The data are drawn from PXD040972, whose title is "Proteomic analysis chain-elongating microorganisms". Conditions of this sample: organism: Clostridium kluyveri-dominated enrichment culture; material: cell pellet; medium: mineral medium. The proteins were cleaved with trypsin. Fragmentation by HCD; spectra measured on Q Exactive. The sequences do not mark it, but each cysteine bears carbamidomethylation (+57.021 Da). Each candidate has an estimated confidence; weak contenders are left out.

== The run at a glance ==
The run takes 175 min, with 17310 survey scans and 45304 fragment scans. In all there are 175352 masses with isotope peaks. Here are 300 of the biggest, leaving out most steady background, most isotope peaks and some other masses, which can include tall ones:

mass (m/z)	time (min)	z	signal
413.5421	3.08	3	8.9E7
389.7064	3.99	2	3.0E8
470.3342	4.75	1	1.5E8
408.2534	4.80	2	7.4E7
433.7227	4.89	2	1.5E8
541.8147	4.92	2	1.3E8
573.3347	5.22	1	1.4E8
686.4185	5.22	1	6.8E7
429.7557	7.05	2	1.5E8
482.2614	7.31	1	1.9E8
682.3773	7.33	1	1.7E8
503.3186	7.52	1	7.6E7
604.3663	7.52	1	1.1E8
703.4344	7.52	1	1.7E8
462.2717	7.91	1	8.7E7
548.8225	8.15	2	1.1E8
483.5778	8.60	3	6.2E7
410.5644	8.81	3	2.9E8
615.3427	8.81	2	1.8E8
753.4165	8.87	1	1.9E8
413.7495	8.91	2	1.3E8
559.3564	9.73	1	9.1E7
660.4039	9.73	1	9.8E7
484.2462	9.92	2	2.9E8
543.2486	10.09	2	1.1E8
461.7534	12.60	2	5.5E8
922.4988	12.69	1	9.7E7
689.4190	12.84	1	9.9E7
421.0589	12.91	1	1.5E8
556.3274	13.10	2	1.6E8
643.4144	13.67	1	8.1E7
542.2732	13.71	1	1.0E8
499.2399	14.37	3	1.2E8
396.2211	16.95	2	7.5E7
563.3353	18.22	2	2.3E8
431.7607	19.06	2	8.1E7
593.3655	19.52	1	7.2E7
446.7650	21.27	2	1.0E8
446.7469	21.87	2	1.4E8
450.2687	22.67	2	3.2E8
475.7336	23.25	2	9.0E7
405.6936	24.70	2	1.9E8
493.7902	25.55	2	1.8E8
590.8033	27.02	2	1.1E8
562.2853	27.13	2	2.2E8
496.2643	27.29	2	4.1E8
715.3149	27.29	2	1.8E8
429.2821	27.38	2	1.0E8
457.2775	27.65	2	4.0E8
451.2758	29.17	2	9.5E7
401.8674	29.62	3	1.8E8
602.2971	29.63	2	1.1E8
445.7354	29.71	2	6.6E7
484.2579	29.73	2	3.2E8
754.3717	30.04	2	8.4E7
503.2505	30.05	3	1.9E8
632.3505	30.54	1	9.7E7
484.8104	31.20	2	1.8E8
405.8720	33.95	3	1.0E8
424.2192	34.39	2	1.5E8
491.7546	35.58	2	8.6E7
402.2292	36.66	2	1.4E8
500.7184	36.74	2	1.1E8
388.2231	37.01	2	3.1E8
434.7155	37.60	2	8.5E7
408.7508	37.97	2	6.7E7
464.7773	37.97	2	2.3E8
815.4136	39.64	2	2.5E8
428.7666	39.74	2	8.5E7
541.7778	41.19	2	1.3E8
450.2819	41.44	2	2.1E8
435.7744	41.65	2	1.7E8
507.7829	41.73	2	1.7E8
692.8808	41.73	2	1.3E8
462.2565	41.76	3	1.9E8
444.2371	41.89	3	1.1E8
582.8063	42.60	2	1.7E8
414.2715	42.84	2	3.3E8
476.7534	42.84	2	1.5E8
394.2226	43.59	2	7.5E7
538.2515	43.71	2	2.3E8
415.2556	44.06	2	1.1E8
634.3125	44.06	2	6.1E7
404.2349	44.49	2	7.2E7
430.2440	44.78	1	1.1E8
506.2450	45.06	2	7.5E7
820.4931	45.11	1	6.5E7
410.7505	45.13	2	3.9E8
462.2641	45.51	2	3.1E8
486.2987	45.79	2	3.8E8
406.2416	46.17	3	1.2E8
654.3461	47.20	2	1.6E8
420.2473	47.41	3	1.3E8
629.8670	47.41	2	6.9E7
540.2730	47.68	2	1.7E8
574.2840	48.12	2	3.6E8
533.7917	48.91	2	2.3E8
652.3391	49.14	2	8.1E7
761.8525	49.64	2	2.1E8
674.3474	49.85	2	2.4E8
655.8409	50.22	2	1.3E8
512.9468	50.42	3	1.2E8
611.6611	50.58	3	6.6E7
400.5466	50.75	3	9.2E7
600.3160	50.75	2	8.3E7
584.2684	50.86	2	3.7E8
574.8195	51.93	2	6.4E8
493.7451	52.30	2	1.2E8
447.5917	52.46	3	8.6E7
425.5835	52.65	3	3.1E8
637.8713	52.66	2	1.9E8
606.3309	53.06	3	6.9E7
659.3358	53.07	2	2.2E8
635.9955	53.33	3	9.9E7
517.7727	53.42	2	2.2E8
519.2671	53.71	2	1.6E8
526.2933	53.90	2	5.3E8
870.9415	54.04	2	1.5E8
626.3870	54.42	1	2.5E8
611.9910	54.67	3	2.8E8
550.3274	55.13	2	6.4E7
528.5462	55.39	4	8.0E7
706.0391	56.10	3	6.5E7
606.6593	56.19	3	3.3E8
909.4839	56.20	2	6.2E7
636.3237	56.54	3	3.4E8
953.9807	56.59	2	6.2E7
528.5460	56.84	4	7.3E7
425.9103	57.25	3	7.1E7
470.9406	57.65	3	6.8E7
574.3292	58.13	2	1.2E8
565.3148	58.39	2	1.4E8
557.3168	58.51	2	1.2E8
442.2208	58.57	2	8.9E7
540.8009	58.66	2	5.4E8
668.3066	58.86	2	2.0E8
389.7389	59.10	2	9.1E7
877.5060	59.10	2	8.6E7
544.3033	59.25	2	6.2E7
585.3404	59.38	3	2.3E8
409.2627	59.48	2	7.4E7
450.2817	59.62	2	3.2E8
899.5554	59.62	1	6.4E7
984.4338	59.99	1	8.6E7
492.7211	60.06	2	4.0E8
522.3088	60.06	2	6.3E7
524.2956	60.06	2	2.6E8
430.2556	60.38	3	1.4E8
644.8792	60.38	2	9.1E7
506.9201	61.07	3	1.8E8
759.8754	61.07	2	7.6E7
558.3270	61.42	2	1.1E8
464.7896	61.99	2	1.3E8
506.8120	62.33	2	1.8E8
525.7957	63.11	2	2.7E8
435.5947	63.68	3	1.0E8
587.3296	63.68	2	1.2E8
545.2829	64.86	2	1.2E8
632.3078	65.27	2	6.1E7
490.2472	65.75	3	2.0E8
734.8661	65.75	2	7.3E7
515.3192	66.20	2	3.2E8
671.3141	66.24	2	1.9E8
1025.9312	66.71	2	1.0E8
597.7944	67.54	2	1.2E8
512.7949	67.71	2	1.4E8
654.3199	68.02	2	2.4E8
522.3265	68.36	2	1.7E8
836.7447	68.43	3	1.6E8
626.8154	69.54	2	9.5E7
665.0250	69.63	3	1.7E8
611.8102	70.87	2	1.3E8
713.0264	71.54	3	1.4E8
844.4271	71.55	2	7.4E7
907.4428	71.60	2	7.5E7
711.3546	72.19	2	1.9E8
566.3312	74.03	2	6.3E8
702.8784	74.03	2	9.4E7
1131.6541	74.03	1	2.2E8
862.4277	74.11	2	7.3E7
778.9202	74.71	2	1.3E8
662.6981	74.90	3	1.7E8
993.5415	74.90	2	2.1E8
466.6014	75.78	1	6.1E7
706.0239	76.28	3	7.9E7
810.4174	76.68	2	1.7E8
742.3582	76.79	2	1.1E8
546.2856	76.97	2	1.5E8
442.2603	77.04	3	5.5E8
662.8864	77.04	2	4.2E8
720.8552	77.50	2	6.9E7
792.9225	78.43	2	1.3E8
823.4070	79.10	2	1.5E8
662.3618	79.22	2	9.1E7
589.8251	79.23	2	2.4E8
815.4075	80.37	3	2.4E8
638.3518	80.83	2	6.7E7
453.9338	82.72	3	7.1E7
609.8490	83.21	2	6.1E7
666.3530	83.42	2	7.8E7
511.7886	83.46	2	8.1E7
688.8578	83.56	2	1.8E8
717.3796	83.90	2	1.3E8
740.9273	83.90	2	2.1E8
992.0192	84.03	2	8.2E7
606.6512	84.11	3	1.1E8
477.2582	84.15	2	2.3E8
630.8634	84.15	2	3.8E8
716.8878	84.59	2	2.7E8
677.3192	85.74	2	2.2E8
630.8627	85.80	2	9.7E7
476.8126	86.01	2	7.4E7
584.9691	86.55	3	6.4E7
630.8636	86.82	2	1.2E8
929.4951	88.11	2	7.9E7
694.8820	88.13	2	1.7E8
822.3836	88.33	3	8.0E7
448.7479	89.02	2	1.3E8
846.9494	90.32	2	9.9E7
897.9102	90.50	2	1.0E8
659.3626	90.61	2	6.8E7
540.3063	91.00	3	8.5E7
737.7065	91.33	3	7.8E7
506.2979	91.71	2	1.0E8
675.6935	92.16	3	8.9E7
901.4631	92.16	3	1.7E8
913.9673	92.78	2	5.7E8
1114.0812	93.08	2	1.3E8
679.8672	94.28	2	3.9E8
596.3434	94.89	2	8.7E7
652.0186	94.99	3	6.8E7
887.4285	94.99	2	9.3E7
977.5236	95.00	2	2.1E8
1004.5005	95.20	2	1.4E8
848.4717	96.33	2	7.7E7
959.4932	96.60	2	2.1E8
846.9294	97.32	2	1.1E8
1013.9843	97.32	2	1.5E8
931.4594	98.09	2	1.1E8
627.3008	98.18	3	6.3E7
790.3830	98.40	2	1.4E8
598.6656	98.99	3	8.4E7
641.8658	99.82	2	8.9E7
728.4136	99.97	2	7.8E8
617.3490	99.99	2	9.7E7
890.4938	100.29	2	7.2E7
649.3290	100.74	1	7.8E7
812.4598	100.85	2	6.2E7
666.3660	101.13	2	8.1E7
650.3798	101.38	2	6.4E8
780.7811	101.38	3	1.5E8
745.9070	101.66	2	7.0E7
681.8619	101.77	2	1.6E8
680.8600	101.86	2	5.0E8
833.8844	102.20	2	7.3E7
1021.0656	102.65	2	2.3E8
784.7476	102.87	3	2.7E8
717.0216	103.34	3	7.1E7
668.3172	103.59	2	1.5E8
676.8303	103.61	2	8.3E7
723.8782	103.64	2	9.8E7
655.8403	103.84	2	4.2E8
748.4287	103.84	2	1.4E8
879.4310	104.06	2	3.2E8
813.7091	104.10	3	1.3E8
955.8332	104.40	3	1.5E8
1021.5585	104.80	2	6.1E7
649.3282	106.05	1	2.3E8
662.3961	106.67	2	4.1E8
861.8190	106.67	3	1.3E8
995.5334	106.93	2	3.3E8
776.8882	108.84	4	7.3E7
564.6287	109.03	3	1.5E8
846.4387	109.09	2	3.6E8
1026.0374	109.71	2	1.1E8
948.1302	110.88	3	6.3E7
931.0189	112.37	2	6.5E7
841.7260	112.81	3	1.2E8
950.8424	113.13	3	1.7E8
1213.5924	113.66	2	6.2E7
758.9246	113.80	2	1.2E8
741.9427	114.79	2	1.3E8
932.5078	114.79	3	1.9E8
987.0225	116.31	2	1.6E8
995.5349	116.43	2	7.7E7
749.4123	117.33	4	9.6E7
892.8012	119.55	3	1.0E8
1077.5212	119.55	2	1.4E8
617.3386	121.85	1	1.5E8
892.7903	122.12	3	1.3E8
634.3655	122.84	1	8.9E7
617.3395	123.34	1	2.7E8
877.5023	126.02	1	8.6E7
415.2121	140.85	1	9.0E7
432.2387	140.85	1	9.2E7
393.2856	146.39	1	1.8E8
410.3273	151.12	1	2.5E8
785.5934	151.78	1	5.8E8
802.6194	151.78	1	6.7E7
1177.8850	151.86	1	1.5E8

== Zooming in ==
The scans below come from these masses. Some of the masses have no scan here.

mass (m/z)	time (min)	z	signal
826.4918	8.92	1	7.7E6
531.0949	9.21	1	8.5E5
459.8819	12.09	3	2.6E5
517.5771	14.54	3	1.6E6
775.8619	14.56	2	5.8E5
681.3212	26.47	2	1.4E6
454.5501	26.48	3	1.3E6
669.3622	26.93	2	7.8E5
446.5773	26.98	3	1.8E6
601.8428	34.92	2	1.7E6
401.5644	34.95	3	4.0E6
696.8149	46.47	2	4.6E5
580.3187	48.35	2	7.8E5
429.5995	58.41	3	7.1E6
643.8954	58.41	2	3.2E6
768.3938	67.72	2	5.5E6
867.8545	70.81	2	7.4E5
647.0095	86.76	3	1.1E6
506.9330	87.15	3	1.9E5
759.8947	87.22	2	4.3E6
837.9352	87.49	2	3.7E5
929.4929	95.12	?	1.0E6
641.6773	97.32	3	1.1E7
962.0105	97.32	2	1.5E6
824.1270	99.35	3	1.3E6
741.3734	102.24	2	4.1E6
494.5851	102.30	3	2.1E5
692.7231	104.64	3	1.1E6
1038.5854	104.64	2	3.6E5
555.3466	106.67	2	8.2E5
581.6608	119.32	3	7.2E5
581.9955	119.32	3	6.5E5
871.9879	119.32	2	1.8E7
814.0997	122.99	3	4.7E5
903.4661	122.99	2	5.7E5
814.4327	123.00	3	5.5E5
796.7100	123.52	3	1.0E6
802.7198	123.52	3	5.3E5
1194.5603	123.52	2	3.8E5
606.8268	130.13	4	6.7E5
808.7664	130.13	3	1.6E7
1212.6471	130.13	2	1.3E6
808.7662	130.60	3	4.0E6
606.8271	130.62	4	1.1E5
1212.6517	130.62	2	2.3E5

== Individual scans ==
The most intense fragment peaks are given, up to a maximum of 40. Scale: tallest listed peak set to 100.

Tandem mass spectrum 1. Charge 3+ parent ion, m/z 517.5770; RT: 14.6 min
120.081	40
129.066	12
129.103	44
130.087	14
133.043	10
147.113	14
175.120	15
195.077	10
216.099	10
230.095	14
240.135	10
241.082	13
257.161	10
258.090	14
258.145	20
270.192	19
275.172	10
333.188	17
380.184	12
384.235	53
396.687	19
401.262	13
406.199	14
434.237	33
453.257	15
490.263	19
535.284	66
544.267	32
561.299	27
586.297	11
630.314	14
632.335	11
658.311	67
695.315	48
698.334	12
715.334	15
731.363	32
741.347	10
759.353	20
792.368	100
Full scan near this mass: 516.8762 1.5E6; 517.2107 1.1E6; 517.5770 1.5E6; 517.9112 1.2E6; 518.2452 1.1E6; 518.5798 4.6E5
Ion assignments: 175.120 is y1 +R | 333.188 is y3 +TG | 434.237 is y4 +T | 535.284 is y5 +T | 695.315 is y6 +C | 792.368 is y7 +P | 396.687 is y7²⁺ | 270.192 is b2 +RL | 384.235 is b3 +N | 544.267 is b4 +C | 658.311 is b5 +N | 759.353 is b6 +T | 380.184 is b6²⁺ | 741.347 is b6-H2O | 630.314 is a5 | 731.363 is a6 | 216.099 is internal-NT | 230.095 is internal-PC-CO | 258.090 is internal-PC | 133.043 is imm. C(cam)
Possible sequences:
* RLNCNTPCTTTGR, very high, 99%

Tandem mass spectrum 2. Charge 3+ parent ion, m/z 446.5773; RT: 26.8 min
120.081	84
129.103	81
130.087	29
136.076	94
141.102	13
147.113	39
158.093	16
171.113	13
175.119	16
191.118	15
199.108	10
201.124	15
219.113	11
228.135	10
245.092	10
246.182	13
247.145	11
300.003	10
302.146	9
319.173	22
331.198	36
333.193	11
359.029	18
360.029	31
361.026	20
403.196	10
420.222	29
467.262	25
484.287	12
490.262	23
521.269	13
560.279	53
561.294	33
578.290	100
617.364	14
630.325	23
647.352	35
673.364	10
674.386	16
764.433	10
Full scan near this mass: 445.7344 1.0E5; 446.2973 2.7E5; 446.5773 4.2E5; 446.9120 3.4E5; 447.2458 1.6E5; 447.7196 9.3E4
Ion assignments: 175.119 is y1 +R | 319.173 is y3 +SG | 420.222 is y4 +T | 521.269 is y5 +T | 578.290 is y6 +G | 484.287 is b4 | 647.352 is b5 +Y | 158.093 is y1-NH3 | 302.146 is y3-NH3 | 403.196 is y4-NH3 | 560.279 is y6-H2O | 673.364 is y7-H2O | 120.081 is b2-H2O²⁺ | 467.262 is b4-NH3 | 630.325 is b5-NH3 | 171.113 is internal-LG | 228.135 is internal-LN | 136.076 is imm. Y
Possible sequences:
* KQLNYLGTTSGR, very high, 99%

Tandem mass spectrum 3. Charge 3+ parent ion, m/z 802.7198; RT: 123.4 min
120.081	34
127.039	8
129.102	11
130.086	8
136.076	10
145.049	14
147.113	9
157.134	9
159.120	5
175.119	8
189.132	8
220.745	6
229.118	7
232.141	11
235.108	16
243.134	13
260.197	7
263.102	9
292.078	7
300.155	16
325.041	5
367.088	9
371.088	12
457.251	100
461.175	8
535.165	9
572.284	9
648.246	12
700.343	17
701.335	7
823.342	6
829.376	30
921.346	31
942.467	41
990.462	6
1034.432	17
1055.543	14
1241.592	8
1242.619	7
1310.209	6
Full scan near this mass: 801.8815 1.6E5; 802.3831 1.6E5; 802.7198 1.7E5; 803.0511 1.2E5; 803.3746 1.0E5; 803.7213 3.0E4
Ion assignments: 175.119 is y1 +R | 232.141 is y2 +G | 457.251 is y4 +PQ | 572.284 is y5 +D | 700.343 is y6 +Q | 829.376 is y7 +E | 942.467 is y8 +L | 1055.543 is y9 +I | 1241.592 is y11 +DA | 229.118 is internal-LD | 243.134 is internal-LE | 300.155 is internal-DAI
Possible sequences:
* M(+15.99)CDQISDAILDAILEQDPQGR via the M+2 peak, high, 90%

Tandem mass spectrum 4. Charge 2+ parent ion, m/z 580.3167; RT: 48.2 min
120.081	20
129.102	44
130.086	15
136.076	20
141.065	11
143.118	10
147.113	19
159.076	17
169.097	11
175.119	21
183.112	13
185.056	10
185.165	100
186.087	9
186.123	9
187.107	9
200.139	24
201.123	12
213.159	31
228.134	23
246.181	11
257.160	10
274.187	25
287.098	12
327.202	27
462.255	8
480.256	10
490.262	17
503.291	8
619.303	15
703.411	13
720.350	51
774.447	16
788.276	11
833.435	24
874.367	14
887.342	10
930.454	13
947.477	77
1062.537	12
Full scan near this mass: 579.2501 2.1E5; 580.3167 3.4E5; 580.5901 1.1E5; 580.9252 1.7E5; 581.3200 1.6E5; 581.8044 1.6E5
Ion assignments: 175.119 is y1 +R | 274.187 is y2 +V | 490.262 is y4 +SE | 619.303 is y5 +E | 720.350 is y6 +T | 833.435 is y7 +I | 947.477 is y8 +N | 213.159 is b2 +VI | 327.202 is b3 +N | 257.160 is y2-NH3 | 930.454 is y8-NH3 | 185.165 is a2 | 200.139 is internal-IN-CO | 228.134 is internal-IN
Possible sequences:
* VINITESEVR, very high, 99%

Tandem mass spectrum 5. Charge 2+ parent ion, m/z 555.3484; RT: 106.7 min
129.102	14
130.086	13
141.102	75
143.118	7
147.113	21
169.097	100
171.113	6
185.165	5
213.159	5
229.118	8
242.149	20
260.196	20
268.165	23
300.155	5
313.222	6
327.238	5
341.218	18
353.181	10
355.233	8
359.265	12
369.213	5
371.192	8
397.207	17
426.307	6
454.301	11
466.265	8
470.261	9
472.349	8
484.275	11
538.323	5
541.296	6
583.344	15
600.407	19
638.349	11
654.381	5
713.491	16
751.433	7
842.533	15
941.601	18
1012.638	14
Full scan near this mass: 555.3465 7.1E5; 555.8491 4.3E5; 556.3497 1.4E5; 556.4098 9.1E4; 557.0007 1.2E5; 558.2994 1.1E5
Ion assignments: 147.113 is y1 +K | 260.196 is y2 +I | 359.265 is y3 +V | 472.349 is y4 +L | 638.349 is b6 | 751.433 is b7 +L | 129.102 is y1-H2O | 130.086 is y1-NH3
Possible sequences:
* IENAPLLVIK, low, 40%

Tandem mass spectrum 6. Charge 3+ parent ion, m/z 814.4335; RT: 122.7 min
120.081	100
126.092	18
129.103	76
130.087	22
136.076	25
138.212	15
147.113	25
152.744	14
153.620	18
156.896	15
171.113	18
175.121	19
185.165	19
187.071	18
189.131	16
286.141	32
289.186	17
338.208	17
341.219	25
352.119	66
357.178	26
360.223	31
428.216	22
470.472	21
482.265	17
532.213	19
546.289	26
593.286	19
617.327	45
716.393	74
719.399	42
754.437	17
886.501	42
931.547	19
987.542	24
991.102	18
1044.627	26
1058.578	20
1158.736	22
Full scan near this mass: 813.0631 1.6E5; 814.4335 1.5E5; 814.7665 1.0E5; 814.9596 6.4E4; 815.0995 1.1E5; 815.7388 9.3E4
Ion assignments: 147.113 is y1 +K | 289.186 is y3 +AA | 360.223 is y4 +A | 546.289 is y6 +AD | 617.327 is y7 +A | 716.393 is y8 +V | 886.501 is y10 +GI | 987.542 is y11 +T | 1058.578 is y12 +A | 129.103 is y1-H2O | 130.087 is y1-NH3 | 286.141 is internal-DLG | 341.219 is internal-GIVA | 357.178 is internal-VAAD | 120.081 is imm. F
Possible sequences:
* LKDLGVM(+15.99)EFFSVATGIVAADAAAK via the M+1 peak, high, 90%

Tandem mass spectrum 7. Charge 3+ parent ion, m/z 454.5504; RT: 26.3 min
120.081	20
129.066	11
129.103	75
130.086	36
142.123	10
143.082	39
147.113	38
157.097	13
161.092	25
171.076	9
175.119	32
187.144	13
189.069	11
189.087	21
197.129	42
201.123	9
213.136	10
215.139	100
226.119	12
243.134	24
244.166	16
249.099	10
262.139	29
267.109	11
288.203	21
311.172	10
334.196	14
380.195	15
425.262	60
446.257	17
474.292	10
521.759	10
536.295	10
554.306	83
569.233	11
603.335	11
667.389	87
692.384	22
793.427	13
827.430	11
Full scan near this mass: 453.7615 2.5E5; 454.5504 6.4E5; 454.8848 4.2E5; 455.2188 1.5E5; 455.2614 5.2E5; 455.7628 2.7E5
Ion assignments: 147.113 is y1 +K | 262.139 is y2 +D | 474.292 is y4 +LV | 603.335 is y5 +E | 827.430 is y7 +SH | 521.759 is y10²⁺ +GSA | 189.087 is b2 +ST | 129.103 is y1-H2O | 130.086 is y1-NH3 | 171.076 is b2-H2O | 161.092 is a2
Possible sequences:
* STMGSASHELVDK, very high, 99%

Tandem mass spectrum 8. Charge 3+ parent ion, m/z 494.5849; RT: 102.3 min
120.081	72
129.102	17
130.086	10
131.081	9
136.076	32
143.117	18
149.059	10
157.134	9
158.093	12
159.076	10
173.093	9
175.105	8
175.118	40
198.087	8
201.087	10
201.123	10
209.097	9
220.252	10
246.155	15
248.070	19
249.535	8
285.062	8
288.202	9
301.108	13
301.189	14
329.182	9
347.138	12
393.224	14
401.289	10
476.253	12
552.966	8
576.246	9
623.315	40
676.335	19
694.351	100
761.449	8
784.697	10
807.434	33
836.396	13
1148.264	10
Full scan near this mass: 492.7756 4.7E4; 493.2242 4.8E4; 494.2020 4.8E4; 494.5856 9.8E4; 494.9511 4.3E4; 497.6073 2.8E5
Ion assignments: 175.118 is y1 +R | 246.155 is y2 +A | 393.224 is y3 +F | 623.315 is y5 +ET | 694.351 is y6 +A | 807.434 is y7 +I | 159.076 is b2 +AS | 329.182 is b4 +GI | 576.246 is b6 +SC | 158.093 is y1-NH3 | 676.335 is y6-H2O | 198.087 is b3-H2O | 131.081 is a2 | 301.189 is a4 | 173.093 is internal-AE-CO | 201.087 is internal-AE | 201.123 is internal-IS | 248.070 is internal-SC | 347.138 is internal-SCV | 120.081 is imm. F
Possible sequences:
* ASGISCVIAETFAR, very high, 99%

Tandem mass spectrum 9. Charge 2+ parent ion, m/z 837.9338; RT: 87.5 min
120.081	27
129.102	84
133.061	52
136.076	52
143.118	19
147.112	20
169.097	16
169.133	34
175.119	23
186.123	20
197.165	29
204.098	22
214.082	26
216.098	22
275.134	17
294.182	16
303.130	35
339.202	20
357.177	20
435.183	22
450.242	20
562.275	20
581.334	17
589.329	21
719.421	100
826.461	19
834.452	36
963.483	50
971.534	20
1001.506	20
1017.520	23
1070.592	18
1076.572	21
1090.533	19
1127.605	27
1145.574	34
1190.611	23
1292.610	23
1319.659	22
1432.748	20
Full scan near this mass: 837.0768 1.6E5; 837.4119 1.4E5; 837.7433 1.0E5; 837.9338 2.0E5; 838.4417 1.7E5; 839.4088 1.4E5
Ion assignments: 133.061 is y1 +N | 204.098 is y2 +A | 435.183 is y5 +SSG | 1070.592 is b10 | 1127.605 is b11 +G
Possible sequences:
* LMGKEEGILVGISSGAN, high, 90%

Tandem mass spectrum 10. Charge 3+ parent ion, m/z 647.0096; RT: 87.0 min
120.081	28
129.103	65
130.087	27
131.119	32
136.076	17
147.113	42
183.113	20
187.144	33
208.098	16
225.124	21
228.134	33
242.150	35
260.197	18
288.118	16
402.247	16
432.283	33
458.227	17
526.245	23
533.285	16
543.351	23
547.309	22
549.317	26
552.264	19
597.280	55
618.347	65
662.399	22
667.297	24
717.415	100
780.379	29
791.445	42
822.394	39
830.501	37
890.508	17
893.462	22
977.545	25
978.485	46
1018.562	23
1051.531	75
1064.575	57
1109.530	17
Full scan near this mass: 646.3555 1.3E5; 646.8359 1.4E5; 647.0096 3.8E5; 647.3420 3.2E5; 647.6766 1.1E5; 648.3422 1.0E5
Ion assignments: 147.113 is y1 +K | 260.197 is y2 +L | 432.283 is y4 +TA | 547.309 is y5 +D | 618.347 is y6 +A | 717.415 is y7 +V | 830.501 is y8 +I | 1018.562 is y10 +GM | 526.245 is b5 | 597.280 is b6 +A | 822.394 is b9 +PAG | 978.485 is b11 +VG | 1109.530 is b12 +M | 129.103 is y1-H2O | 130.087 is y1-NH3 | 533.285 is b6-CH4SO | 228.134 is internal-AGV | 288.118 is internal-ADT
Possible sequences:
* GIM(+15.99)HAAPAGVGMIVADTALK, very high, 98%

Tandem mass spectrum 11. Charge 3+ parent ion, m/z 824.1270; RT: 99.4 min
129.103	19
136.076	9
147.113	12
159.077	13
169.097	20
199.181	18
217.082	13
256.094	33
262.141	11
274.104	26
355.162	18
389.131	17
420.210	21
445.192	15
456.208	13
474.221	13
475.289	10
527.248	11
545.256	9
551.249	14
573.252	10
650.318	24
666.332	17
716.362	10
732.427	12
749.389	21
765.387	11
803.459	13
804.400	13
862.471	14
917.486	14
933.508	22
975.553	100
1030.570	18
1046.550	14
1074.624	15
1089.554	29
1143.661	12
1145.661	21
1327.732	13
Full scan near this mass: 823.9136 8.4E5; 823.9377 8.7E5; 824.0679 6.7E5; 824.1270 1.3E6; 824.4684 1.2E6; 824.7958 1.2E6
Ion assignments: 147.113 is y1 +K | 475.289 is y4 +SQL | 732.427 is y7 +TGV | 803.459 is y8 +A | 1046.550 is y10 +NE | 1327.732 is y13 +PAI | 1030.570 is b9 | 1143.661 is b10 +I | 129.103 is y1-H2O | 199.181 is a2
Possible sequences:
* LLPNVHEQVIPAINEATGVSQLK, high, 90%

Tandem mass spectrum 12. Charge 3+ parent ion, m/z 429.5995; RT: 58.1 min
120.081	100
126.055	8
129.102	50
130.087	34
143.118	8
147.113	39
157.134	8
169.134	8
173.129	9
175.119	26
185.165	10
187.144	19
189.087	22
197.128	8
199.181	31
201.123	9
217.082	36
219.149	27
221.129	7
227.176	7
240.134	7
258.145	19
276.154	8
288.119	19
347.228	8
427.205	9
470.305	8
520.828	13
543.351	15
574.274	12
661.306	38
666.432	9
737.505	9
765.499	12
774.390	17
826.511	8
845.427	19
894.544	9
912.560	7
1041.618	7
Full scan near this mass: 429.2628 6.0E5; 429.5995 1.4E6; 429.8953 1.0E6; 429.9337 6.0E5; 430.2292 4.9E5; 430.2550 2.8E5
Ion assignments: 147.113 is y1 +K | 276.154 is y2 +E | 826.511 is y7 | 470.305 is y8²⁺ +L | 520.828 is y9²⁺ +T | 912.560 is b8 | 129.102 is y1-H2O | 130.087 is y1-NH3 | 258.145 is y2-H2O | 894.544 is b8-H2O | 219.149 is a2 | 120.081 is imm. F
Possible sequences:
* VFTLVRPVVEK, very high, 99%

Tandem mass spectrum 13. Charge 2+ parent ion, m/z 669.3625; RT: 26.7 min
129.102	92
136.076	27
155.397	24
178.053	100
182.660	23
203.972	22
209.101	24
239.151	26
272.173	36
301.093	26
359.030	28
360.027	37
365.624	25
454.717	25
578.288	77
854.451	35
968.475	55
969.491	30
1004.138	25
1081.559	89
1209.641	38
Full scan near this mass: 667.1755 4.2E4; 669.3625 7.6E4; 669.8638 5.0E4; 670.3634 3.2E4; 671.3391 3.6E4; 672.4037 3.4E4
Ion assignments: 578.288 is y6 | 854.451 is y8 +YL | 968.475 is y9 +N | 1081.559 is y10 +L | 1209.641 is y11 +Q | 239.151 is b2-H2O | 136.076 is imm. Y
Possible sequences:
* KQLNYLGTTSGR, high, 90%

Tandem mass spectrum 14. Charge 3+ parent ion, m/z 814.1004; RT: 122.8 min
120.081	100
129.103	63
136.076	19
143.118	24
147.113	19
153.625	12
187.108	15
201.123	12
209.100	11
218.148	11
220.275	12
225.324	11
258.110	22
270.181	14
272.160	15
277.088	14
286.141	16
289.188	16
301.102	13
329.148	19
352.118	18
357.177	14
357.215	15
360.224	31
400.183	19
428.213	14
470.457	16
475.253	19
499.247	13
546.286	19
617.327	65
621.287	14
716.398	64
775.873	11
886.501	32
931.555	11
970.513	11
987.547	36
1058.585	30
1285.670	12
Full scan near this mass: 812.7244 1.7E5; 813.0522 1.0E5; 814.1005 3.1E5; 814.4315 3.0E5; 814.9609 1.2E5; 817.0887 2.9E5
Ion assignments: 147.113 is y1 +K | 218.148 is y2 +A | 289.188 is y3 +A | 360.224 is y4 +A | 475.253 is y5 +D | 546.286 is y6 +A | 617.327 is y7 +A | 716.398 is y8 +V | 886.501 is y10 +GI | 987.547 is y11 +T | 1058.585 is y12 +A | 357.215 is b3 +LKD | 129.103 is y1-H2O | 201.123 is y2-NH3 | 272.160 is y3-NH3 | 970.513 is y11-NH3 | 187.108 is internal-SV | 258.110 is internal-AAD | 270.181 is internal-LGV | 277.088 is internal-M(+15.99)E | 286.141 is internal-DLG | 329.148 is internal-AADA | 357.177 is internal-VAAD | 120.081 is imm. F
Possible sequences:
* LKDLGVM(+15.99)EFFSVATGIVAADAAAK, very high, 99%

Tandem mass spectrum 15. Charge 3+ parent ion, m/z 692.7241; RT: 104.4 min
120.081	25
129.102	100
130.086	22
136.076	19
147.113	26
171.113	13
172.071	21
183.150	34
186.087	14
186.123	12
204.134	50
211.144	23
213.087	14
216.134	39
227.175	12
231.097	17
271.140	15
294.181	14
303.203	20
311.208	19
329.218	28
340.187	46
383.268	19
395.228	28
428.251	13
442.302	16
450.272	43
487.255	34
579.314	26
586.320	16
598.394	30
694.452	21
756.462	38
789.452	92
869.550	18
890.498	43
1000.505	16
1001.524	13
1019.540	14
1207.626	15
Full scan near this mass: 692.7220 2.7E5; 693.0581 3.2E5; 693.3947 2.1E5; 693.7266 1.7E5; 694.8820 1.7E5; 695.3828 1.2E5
Ion assignments: 147.113 is y1 +K | 204.134 is y2 +G | 303.203 is y3 +V | 450.272 is y4 +F | 579.314 is y5 +E | 789.452 is y7 +PL | 395.228 is y7²⁺ | 890.498 is y8 +T | 1019.540 is y9 +E | 1207.626 is y11 +ST | 216.134 is b2 +SK | 329.218 is b3 +L | 442.302 is b4 +I | 598.394 is b6 +GV | 756.462 is b8 +SA | 869.550 is b9 +L | 129.102 is y1-H2O | 130.086 is y1-NH3 | 186.123 is y2-H2O | 1001.524 is y9-H2O | 311.208 is b3-H2O | 171.113 is internal-IG | 183.150 is internal-PL-CO | 211.144 is internal-PL | 213.087 is internal-TE-H2O | 227.175 is internal-LI | 231.097 is internal-TE | 340.187 is internal-PLE | 383.268 is internal-LIGV | 487.255 is internal-PLEF | 586.320 is internal-PLEFV | 120.081 is imm. F
Possible sequences:
* SKLIGVSALSTETPLEFVGK, very high, 99%

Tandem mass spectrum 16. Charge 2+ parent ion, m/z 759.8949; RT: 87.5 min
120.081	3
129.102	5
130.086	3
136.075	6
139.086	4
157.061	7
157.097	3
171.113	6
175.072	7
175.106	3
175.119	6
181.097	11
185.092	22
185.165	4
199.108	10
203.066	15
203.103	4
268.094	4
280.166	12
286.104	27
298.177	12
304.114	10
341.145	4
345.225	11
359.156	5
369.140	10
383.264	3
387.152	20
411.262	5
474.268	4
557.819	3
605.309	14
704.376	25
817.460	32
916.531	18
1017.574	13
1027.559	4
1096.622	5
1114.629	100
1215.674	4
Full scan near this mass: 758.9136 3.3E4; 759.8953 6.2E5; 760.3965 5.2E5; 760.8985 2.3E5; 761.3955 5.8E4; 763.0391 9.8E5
Ion assignments: 175.119 is y1 +R | 345.225 is y3 +GI | 474.268 is y4 +E | 605.309 is y5 +M | 704.376 is y6 +V | 817.460 is y7 +I | 916.531 is y8 +V | 1017.574 is y9 +T | 1114.629 is y10 +P | 557.819 is y10²⁺ | 1215.674 is y11 +T | 203.066 is b2 +SD | 304.114 is b3 +T | 1096.622 is y10-H2O | 286.104 is b3-H2O | 387.152 is b4-H2O | 175.072 is a2 | 171.113 is internal-GI | 175.106 is internal-TT-CO | 181.097 is internal-TP-H2O | 185.092 is internal-TT-H2O | 199.108 is internal-TP | 203.103 is internal-TT | 280.166 is internal-PTV-H2O | 298.177 is internal-PTV | 411.262 is internal-PTVI
Possible sequences:
* SDTTPTVIVMEGIR, very high, 99%

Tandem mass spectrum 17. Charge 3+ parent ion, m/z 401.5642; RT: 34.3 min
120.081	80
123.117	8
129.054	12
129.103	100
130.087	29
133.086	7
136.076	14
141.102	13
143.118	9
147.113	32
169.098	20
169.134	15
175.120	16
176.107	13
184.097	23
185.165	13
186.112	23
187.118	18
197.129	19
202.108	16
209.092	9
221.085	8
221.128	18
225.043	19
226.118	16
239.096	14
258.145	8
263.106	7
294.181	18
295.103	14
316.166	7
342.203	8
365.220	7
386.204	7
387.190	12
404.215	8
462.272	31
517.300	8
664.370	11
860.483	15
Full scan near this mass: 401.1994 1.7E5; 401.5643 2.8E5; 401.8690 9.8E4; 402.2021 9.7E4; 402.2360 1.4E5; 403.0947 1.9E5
Ion assignments: 147.113 is y1 +K | 404.215 is y3 +QE | 517.300 is y4 +I | 664.370 is y5 +F | 860.483 is y7 +PV | 129.103 is y1-H2O | 130.087 is y1-NH3 | 258.145 is y2-H2O | 386.204 is y3-H2O | 387.190 is y3-NH3 | 120.081 is imm. F
Possible sequences:
* VDKPVFIQEK, very high, 99%

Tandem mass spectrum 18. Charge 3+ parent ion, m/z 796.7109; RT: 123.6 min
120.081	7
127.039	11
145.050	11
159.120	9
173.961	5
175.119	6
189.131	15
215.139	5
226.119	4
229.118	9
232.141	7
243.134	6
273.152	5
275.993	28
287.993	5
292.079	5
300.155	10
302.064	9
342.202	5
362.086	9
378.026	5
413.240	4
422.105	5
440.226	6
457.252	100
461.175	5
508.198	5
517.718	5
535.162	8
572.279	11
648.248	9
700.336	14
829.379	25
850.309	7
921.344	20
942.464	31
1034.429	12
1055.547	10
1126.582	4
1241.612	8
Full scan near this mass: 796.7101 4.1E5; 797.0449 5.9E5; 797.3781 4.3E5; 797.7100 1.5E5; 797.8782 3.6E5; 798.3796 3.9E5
Ion assignments: 175.119 is y1 +R | 232.141 is y2 +G | 457.252 is y4 +PQ | 572.279 is y5 +D | 700.336 is y6 +Q | 829.379 is y7 +E | 942.464 is y8 +L | 1055.547 is y9 +I | 1126.582 is y10 +A | 1241.612 is y11 +D | 292.079 is b2 +MC | 535.162 is b4 +DQ | 648.248 is b5 +I | 850.309 is b7 +SD | 921.344 is b8 +A | 1034.429 is b9 +I | 440.226 is y4-NH3 | 215.139 is internal-LE-CO | 226.119 is internal-PQ | 229.118 is internal-LD | 243.134 is internal-LE | 300.155 is internal-DAI | 342.202 is internal-ILD | 413.240 is internal-DAIL
Possible sequences:
* MCDQISDAILDAILEQDPQGR, very high, 99%

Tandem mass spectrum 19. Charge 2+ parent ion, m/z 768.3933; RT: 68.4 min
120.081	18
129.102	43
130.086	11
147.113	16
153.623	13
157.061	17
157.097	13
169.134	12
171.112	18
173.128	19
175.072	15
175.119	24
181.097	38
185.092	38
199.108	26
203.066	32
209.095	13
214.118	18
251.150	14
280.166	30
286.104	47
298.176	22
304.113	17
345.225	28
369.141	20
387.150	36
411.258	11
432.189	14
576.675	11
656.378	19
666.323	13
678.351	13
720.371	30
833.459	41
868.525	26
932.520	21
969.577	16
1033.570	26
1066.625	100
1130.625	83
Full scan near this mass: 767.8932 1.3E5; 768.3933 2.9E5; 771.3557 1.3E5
Ion assignments: 175.119 is y1 +R | 345.225 is y3 +GI | 720.371 is y6 +VM(+15.99)E | 833.459 is y7 +I | 932.520 is y8 +V | 1033.570 is y9 +T | 1130.625 is y10 +P | 203.066 is b2 +SD | 304.113 is b3 +T | 868.525 is y8-CH4SO | 969.577 is y9-CH4SO | 1066.625 is y10-CH4SO | 286.104 is b3-H2O | 387.150 is b4-H2O | 175.072 is a2 | 280.166 is internal-PTV-H2O | 298.176 is internal-PTV | 411.258 is internal-PTVI
Possible sequences:
* SDTTPTVIVM(+15.99)EGIR via the M+1 peak, very high, 99%

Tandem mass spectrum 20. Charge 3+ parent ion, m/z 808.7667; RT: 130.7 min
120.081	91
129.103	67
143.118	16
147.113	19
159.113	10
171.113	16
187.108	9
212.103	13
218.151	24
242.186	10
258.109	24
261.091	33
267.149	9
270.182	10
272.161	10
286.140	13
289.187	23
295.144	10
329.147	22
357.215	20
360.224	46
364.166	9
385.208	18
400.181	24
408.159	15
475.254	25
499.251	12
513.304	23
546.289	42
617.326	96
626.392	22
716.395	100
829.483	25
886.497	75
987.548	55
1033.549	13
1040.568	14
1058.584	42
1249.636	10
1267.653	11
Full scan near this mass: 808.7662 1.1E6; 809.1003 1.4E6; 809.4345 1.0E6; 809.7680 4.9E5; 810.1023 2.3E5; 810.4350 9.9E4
Compared with scan 14, this peptide measures about 16.00 Da lighter. The peaks in common include that scan's y4, y5, y6, y7, y8, y10, y11 and y12.
Ion assignments: 147.113 is y1 +K | 218.151 is y2 +A | 289.187 is y3 +A | 360.224 is y4 +A | 475.254 is y5 +D | 546.289 is y6 +A | 617.326 is y7 +A | 716.395 is y8 +V | 829.483 is y9 +I | 886.497 is y10 +G | 987.548 is y11 +T | 1058.584 is y12 +A | 242.186 is b2 +LK | 357.215 is b3 +D | 626.392 is b6 +LGV | 1033.549 is b9 +MEF | 1267.653 is b11 +FS | 129.103 is y1-H2O | 272.161 is y3-NH3 | 1040.568 is y12-H2O | 1249.636 is b11-H2O | 143.118 is internal-LG-CO | 159.113 is internal-SV-CO | 171.113 is internal-LG | 187.108 is internal-SV | 258.109 is internal-AAD | 261.091 is internal-ME | 267.149 is internal-FF-CO | 270.182 is internal-LGV | 286.140 is internal-DLG | 295.144 is internal-FF | 329.147 is internal-AADA | 385.208 is internal-DLGV | 408.159 is internal-MEF | 120.081 is imm. F
Possible sequences:
* LKDLGVMEFFSVATGIVAADAAAK, very high, 99%

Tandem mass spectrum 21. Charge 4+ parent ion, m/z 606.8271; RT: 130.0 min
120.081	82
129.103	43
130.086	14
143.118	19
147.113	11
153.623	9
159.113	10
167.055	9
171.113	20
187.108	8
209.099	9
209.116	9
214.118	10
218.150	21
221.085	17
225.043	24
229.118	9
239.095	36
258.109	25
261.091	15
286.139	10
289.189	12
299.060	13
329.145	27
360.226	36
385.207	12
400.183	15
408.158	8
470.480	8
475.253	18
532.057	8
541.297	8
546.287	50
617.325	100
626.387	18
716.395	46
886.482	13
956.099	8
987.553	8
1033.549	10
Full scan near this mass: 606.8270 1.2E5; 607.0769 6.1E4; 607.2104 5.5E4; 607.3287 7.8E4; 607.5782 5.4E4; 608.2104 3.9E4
Same neutral mass as scan 20, at another charge. Recurring here: scan 20's y2, y3, y4, y5, y6, y7, y8 and y11.
Ion assignments: 147.113 is y1 +K | 218.150 is y2 +A | 289.189 is y3 +A | 360.226 is y4 +A | 475.253 is y5 +D | 546.287 is y6 +A | 617.325 is y7 +A | 716.395 is y8 +V | 987.553 is y11 +TGI | 626.387 is b6 | 886.482 is b8 +ME | 1033.549 is b9 +F | 129.103 is y1-H2O | 130.086 is y1-NH3 | 143.118 is internal-LG-CO | 159.113 is internal-SV-CO | 171.113 is internal-LG | 187.108 is internal-SV | 214.118 is internal-AAA | 229.118 is internal-DL | 258.109 is internal-AAD | 261.091 is internal-ME | 286.139 is internal-DLG | 329.145 is internal-AADA | 385.207 is internal-DLGV | 408.158 is internal-MEF | 120.081 is imm. F
Possible sequences:
* LKDLGVMEFFSVATGIVAADAAAK, very high, 99%

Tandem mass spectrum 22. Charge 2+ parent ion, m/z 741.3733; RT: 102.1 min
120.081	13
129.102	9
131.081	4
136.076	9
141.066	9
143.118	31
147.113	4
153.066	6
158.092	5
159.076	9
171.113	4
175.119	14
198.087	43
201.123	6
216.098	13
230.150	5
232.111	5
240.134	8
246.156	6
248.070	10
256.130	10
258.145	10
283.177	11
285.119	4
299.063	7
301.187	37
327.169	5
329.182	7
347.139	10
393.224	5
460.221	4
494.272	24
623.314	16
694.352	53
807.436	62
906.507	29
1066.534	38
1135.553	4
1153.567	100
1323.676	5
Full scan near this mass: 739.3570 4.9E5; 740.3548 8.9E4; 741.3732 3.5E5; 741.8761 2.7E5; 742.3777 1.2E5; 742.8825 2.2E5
The same neutral mass as scan 8, at another charge and at about the same time. The peaks in common include that scan's b2, b4, y1, y2, y3, y5, y6 and y7.
Ion assignments: 175.119 is y1 +R | 246.156 is y2 +A | 393.224 is y3 +F | 494.272 is y4 +T | 623.314 is y5 +E | 694.352 is y6 +A | 807.436 is y7 +I | 906.507 is y8 +V | 1066.534 is y9 +C | 1153.567 is y10 +S | 1323.676 is y12 +GI | 159.076 is b2 +AS | 216.098 is b3 +G | 329.182 is b4 +I | 158.092 is y1-NH3 | 1135.553 is y10-H2O | 141.066 is b2-H2O | 198.087 is b3-H2O | 131.081 is a2 | 301.187 is a4 | 143.118 is internal-GI-CO | 171.113 is internal-GI | 201.123 is internal-IS | 240.134 is internal-SGI-H2O | 248.070 is internal-SC | 258.145 is internal-SGI | 347.139 is internal-SCV | 460.221 is internal-ISCV | 120.081 is imm. F
Possible sequences:
* ASGISCVIAETFAR, very high, 99%

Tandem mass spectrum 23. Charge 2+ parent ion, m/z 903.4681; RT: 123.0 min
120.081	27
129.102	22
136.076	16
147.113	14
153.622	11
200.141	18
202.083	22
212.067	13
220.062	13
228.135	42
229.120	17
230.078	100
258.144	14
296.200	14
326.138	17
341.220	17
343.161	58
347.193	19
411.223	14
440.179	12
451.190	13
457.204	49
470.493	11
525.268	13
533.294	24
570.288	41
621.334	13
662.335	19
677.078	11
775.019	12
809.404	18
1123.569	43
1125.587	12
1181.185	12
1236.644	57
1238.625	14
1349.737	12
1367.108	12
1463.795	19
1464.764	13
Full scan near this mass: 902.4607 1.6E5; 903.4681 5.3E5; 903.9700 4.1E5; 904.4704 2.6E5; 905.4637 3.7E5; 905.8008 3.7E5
Ion assignments: 147.113 is y1 +K | 347.193 is y3 +AE | 533.294 is y5 +SV | 662.335 is y6 +E | 809.404 is y7 +F | 1123.569 is y10 +SNL | 1236.644 is y11 +I | 1349.737 is y12 +I | 230.078 is b2 +ND | 343.161 is b3 +I | 457.204 is b4 +N | 570.288 is b5 +I | 129.102 is y1-H2O | 258.144 is y2-H2O | 212.067 is b2-H2O | 326.138 is b3-NH3 | 440.179 is b4-NH3 | 202.083 is a2 | 200.141 is internal-IN-CO | 228.135 is internal-IN | 229.120 is internal-DI | 341.220 is internal-INI | 120.081 is imm. F
Possible sequences:
* NDINIISNLFESVAEK, very high, 99%

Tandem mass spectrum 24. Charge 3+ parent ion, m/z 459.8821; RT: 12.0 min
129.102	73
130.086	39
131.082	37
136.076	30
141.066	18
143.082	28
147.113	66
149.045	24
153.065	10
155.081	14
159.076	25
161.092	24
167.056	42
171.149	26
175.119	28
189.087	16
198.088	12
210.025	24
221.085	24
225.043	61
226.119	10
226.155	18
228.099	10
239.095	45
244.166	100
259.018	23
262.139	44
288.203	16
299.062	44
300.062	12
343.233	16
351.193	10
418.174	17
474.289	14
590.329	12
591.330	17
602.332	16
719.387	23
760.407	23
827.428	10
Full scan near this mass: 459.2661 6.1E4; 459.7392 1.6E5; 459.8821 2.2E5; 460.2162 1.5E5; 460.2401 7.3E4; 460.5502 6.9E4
Relative to scan 7, this peptide measures about 16.00 Da heavier. Recurring here: that scan's b2, y1, y2, y4 and y7.
Ion assignments: 147.113 is y1 +K | 262.139 is y2 +D | 474.289 is y4 +LV | 827.428 is y7 +SHE | 189.087 is b2 +ST | 129.102 is y1-H2O | 130.086 is y1-NH3 | 161.092 is a2
Possible sequences:
* STM(+15.99)GSASHELVDK, moderate, 80%

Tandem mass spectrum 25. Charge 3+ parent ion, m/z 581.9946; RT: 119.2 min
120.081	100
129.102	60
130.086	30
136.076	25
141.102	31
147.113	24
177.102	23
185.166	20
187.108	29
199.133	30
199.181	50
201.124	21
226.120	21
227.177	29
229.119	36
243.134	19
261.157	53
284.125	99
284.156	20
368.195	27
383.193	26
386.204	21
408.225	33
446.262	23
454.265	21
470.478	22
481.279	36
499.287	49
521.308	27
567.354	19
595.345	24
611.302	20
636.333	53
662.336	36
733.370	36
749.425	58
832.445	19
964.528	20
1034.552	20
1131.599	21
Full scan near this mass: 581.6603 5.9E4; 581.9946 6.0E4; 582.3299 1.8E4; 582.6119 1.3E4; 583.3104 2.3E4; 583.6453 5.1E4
Ion assignments: 147.113 is y1 +K | 261.157 is y2 +N | 408.225 is y3 +F | 521.308 is y4 +L | 636.333 is y5 +D | 749.425 is y6 +I | 1034.552 is y9 +ADV | 1131.599 is y10 +P | 227.177 is b2 +IL | 499.287 is b5 +GNT | 129.102 is y1-H2O | 130.086 is y1-NH3 | 481.279 is b5-H2O | 595.345 is b6-NH3 | 199.181 is a2 | 201.124 is internal-ID-CO | 229.119 is internal-ID | 284.125 is internal-PAD | 383.193 is internal-PADV | 386.204 is internal-LGNT | 611.302 is internal-PADVID | 120.081 is imm. F
Possible sequences:
* ILGNTLPADVIDLFNK via the M+1 peak, very high, 99%

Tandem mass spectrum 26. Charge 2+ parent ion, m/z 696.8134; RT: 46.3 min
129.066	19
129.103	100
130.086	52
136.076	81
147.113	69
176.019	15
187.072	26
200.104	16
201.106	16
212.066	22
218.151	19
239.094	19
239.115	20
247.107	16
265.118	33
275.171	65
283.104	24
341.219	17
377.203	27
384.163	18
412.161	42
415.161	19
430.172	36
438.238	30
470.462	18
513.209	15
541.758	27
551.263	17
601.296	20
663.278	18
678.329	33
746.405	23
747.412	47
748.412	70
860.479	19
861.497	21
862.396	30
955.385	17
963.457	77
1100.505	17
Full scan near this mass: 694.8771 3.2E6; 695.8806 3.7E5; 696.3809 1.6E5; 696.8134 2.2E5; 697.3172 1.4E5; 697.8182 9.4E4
Ion assignments: 147.113 is y1 +K | 218.151 is y2 +A | 275.171 is y3 +G | 438.238 is y4 +Y | 601.296 is y5 +Y | 862.396 is y7 +FN | 963.457 is y8 +T | 1100.505 is y9 +H | 430.172 is b3 +EYH | 955.385 is b7 | 129.103 is y1-H2O | 130.086 is y1-NH3 | 541.758 is y9-H2O²⁺ | 412.161 is b3-H2O | 513.209 is b4-H2O | 265.118 is a2 | 129.066 is internal-GA | 239.115 is internal-HT | 136.076 is imm. Y
Possible sequences:
* EYHTFNYYGAK, moderate, 75%

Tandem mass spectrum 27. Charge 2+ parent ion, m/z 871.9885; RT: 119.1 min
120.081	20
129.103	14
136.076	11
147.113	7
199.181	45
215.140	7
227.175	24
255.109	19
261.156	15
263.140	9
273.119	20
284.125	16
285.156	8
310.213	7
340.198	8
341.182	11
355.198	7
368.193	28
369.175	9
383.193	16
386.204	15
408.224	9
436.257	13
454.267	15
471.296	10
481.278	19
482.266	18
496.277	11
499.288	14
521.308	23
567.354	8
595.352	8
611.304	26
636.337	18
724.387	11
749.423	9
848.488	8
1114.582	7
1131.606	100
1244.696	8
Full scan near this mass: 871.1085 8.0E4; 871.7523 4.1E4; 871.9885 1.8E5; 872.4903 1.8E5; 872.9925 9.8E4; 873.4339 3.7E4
Ion assignments: 147.113 is y1 +K | 261.156 is y2 +N | 408.224 is y3 +F | 521.308 is y4 +L | 636.337 is y5 +D | 749.423 is y6 +I | 848.488 is y7 +V | 482.266 is y8²⁺ +D | 1131.606 is y10 +PA | 1244.696 is y11 +L | 227.175 is b2 +IL | 499.288 is b5 +GNT | 129.103 is y1-H2O | 1114.582 is y10-NH3 | 481.278 is b5-H2O | 595.352 is b6-NH3 | 199.181 is a2 | 471.296 is a5 | 215.140 is internal-TL | 255.109 is internal-GNT-H2O | 273.119 is internal-GNT | 284.125 is internal-PAD | 285.156 is internal-LGN | 383.193 is internal-PADV | 386.204 is internal-LGNT | 496.277 is internal-PADVI | 611.304 is internal-PADVID | 120.081 is imm. F
Possible sequences:
* ILGNTLPADVIDLFNK, very high, 99%

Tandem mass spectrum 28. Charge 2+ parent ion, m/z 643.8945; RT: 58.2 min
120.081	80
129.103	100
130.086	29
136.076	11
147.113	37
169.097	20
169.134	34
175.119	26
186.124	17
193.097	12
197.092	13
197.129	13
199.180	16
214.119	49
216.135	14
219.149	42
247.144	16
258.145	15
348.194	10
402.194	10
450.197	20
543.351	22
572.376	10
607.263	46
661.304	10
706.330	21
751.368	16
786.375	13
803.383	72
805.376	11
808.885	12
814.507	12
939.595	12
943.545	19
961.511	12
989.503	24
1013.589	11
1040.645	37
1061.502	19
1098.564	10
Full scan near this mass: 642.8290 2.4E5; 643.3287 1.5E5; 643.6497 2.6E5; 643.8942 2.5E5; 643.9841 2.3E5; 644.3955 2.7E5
Ion assignments: 147.113 is y1 +K | 939.595 is y8 | 1040.645 is y9 +T | 247.144 is b2 +VF | 348.194 is b3 +T | 129.103 is y1-H2O | 130.086 is y1-NH3 | 258.145 is y2-H2O | 219.149 is a2 | 120.081 is imm. F
Possible sequences:
* VFTLVRPVVEK, high, 90%

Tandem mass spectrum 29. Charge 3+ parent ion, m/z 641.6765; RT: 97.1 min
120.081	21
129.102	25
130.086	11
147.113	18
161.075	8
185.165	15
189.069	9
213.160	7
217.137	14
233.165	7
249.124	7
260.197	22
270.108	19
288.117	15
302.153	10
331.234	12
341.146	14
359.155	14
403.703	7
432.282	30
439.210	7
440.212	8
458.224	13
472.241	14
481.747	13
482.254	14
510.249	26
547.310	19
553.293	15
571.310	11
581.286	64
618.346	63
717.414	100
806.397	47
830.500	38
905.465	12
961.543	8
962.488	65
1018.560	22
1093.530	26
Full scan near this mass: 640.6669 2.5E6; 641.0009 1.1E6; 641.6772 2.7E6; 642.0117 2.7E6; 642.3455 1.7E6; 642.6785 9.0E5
Relative to scan 10, this peptide measures about 16.00 Da lighter. Recurring here: that scan's y1, y2, y4, y5, y6, y7, y8 and y10. Shifted by that mass: that scan's b5 to 510.249, b6 to 581.286, b9 to 806.397, b11 to 962.488, b12 to 1093.530.
Ion assignments: 147.113 is y1 +K | 260.197 is y2 +L | 331.234 is y3 +A | 432.282 is y4 +T | 547.310 is y5 +D | 618.346 is y6 +A | 717.414 is y7 +V | 830.500 is y8 +I | 961.543 is y9 +M | 1018.560 is y10 +G | 302.153 is b3 +GIM | 439.210 is b4 +H | 510.249 is b5 +A | 581.286 is b6 +A | 806.397 is b9 +PAG | 403.703 is b9²⁺ | 905.465 is b10 +V | 962.488 is b11 +G | 481.747 is b11²⁺ | 1093.530 is b12 +M | 129.102 is y1-H2O | 130.086 is y1-NH3 | 482.254 is a5 | 553.293 is a6 | 161.075 is internal-GM-CO | 185.165 is internal-IV-CO | 189.069 is internal-GM | 213.160 is internal-IV | 270.108 is internal-ADT-H2O | 288.117 is internal-ADT | 359.155 is internal-ADTA
Possible sequences:
* GIMHAAPAGVGMIVADTALK, very high, 99%

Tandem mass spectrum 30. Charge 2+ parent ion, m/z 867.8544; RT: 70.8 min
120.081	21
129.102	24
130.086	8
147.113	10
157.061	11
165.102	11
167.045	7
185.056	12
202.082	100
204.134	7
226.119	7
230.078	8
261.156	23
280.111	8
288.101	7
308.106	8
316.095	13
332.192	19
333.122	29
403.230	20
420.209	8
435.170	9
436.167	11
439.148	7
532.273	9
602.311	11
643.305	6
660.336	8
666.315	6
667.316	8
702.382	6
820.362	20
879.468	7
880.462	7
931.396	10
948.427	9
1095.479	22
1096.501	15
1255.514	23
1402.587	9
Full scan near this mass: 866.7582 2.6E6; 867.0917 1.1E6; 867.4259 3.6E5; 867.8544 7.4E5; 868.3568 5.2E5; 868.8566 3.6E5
Ion assignments: 147.113 is y1 +K | 204.134 is y2 +G | 261.156 is y3 +G | 332.192 is y4 +A | 403.230 is y5 +A | 532.273 is y6 +E | 660.336 is y7 +Q | 820.362 is y8 +C | 948.427 is y9 +Q | 1095.479 is y10 +F | 1255.514 is y11 +C | 1402.587 is y12 +F | 202.082 is b2 +SN | 333.122 is b3 +M | 129.102 is y1-H2O | 130.086 is y1-NH3 | 643.305 is y7-NH3 | 931.396 is y9-NH3 | 185.056 is b2-NH3 | 316.095 is b3-NH3 | 280.111 is internal-FC-CO | 308.106 is internal-FC | 436.167 is internal-CFQ | 439.148 is internal-MFC | 120.081 is imm. F
Possible sequences:
* SNMFCFQCQEAAGGK, very high, 99%

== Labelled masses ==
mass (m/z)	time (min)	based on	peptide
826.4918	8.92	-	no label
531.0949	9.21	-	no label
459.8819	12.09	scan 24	STM(+15.99)GSASHELVDK (uncertain)
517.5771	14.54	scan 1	RLNCNTPCTTTGR
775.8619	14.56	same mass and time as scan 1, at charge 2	RLNCNTPCTTTGR
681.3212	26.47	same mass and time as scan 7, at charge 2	STMGSASHELVDK
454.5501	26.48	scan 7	STMGSASHELVDK
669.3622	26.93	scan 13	KQLNYLGTTSGR
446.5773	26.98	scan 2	KQLNYLGTTSGR
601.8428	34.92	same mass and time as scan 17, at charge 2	VDKPVFIQEK
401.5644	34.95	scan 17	VDKPVFIQEK
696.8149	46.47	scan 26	EYHTFNYYGAK (uncertain)
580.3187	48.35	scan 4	VINITESEVR
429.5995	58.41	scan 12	VFTLVRPVVEK
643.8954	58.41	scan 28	VFTLVRPVVEK
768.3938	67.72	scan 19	SDTTPTVIVM(+15.99)EGIR via the M+1 peak
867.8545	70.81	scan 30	SNMFCFQCQEAAGGK
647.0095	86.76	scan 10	GIM(+15.99)HAAPAGVGMIVADTALK
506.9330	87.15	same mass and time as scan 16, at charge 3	SDTTPTVIVMEGIR
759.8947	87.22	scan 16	SDTTPTVIVMEGIR
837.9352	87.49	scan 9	LMGKEEGILVGISSGAN
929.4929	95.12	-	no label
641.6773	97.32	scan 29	GIMHAAPAGVGMIVADTALK
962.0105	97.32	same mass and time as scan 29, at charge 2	GIMHAAPAGVGMIVADTALK
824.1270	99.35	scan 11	LLPNVHEQVIPAINEATGVSQLK
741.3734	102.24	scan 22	ASGISCVIAETFAR
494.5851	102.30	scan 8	ASGISCVIAETFAR
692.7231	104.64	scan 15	SKLIGVSALSTETPLEFVGK
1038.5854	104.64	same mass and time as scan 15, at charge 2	SKLIGVSALSTETPLEFVGK
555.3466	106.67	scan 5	IENAPLLVIK (only a guess)
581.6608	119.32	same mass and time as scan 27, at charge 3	ILGNTLPADVIDLFNK
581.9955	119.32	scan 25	ILGNTLPADVIDLFNK via the M+1 peak
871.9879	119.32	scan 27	ILGNTLPADVIDLFNK
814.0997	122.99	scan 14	LKDLGVM(+15.99)EFFSVATGIVAADAAAK
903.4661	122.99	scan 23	NDINIISNLFESVAEK
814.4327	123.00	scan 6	LKDLGVM(+15.99)EFFSVATGIVAADAAAK via the M+1 peak
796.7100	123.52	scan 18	MCDQISDAILDAILEQDPQGR
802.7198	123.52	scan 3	M(+15.99)CDQISDAILDAILEQDPQGR via the M+2 peak
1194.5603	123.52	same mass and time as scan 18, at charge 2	MCDQISDAILDAILEQDPQGR
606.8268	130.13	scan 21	LKDLGVMEFFSVATGIVAADAAAK
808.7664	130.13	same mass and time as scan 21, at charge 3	LKDLGVMEFFSVATGIVAADAAAK
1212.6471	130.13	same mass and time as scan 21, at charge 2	LKDLGVMEFFSVATGIVAADAAAK
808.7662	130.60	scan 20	LKDLGVMEFFSVATGIVAADAAAK
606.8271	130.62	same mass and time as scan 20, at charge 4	LKDLGVMEFFSVATGIVAADAAAK
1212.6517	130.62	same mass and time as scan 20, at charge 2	LKDLGVMEFFSVATGIVAADAAAK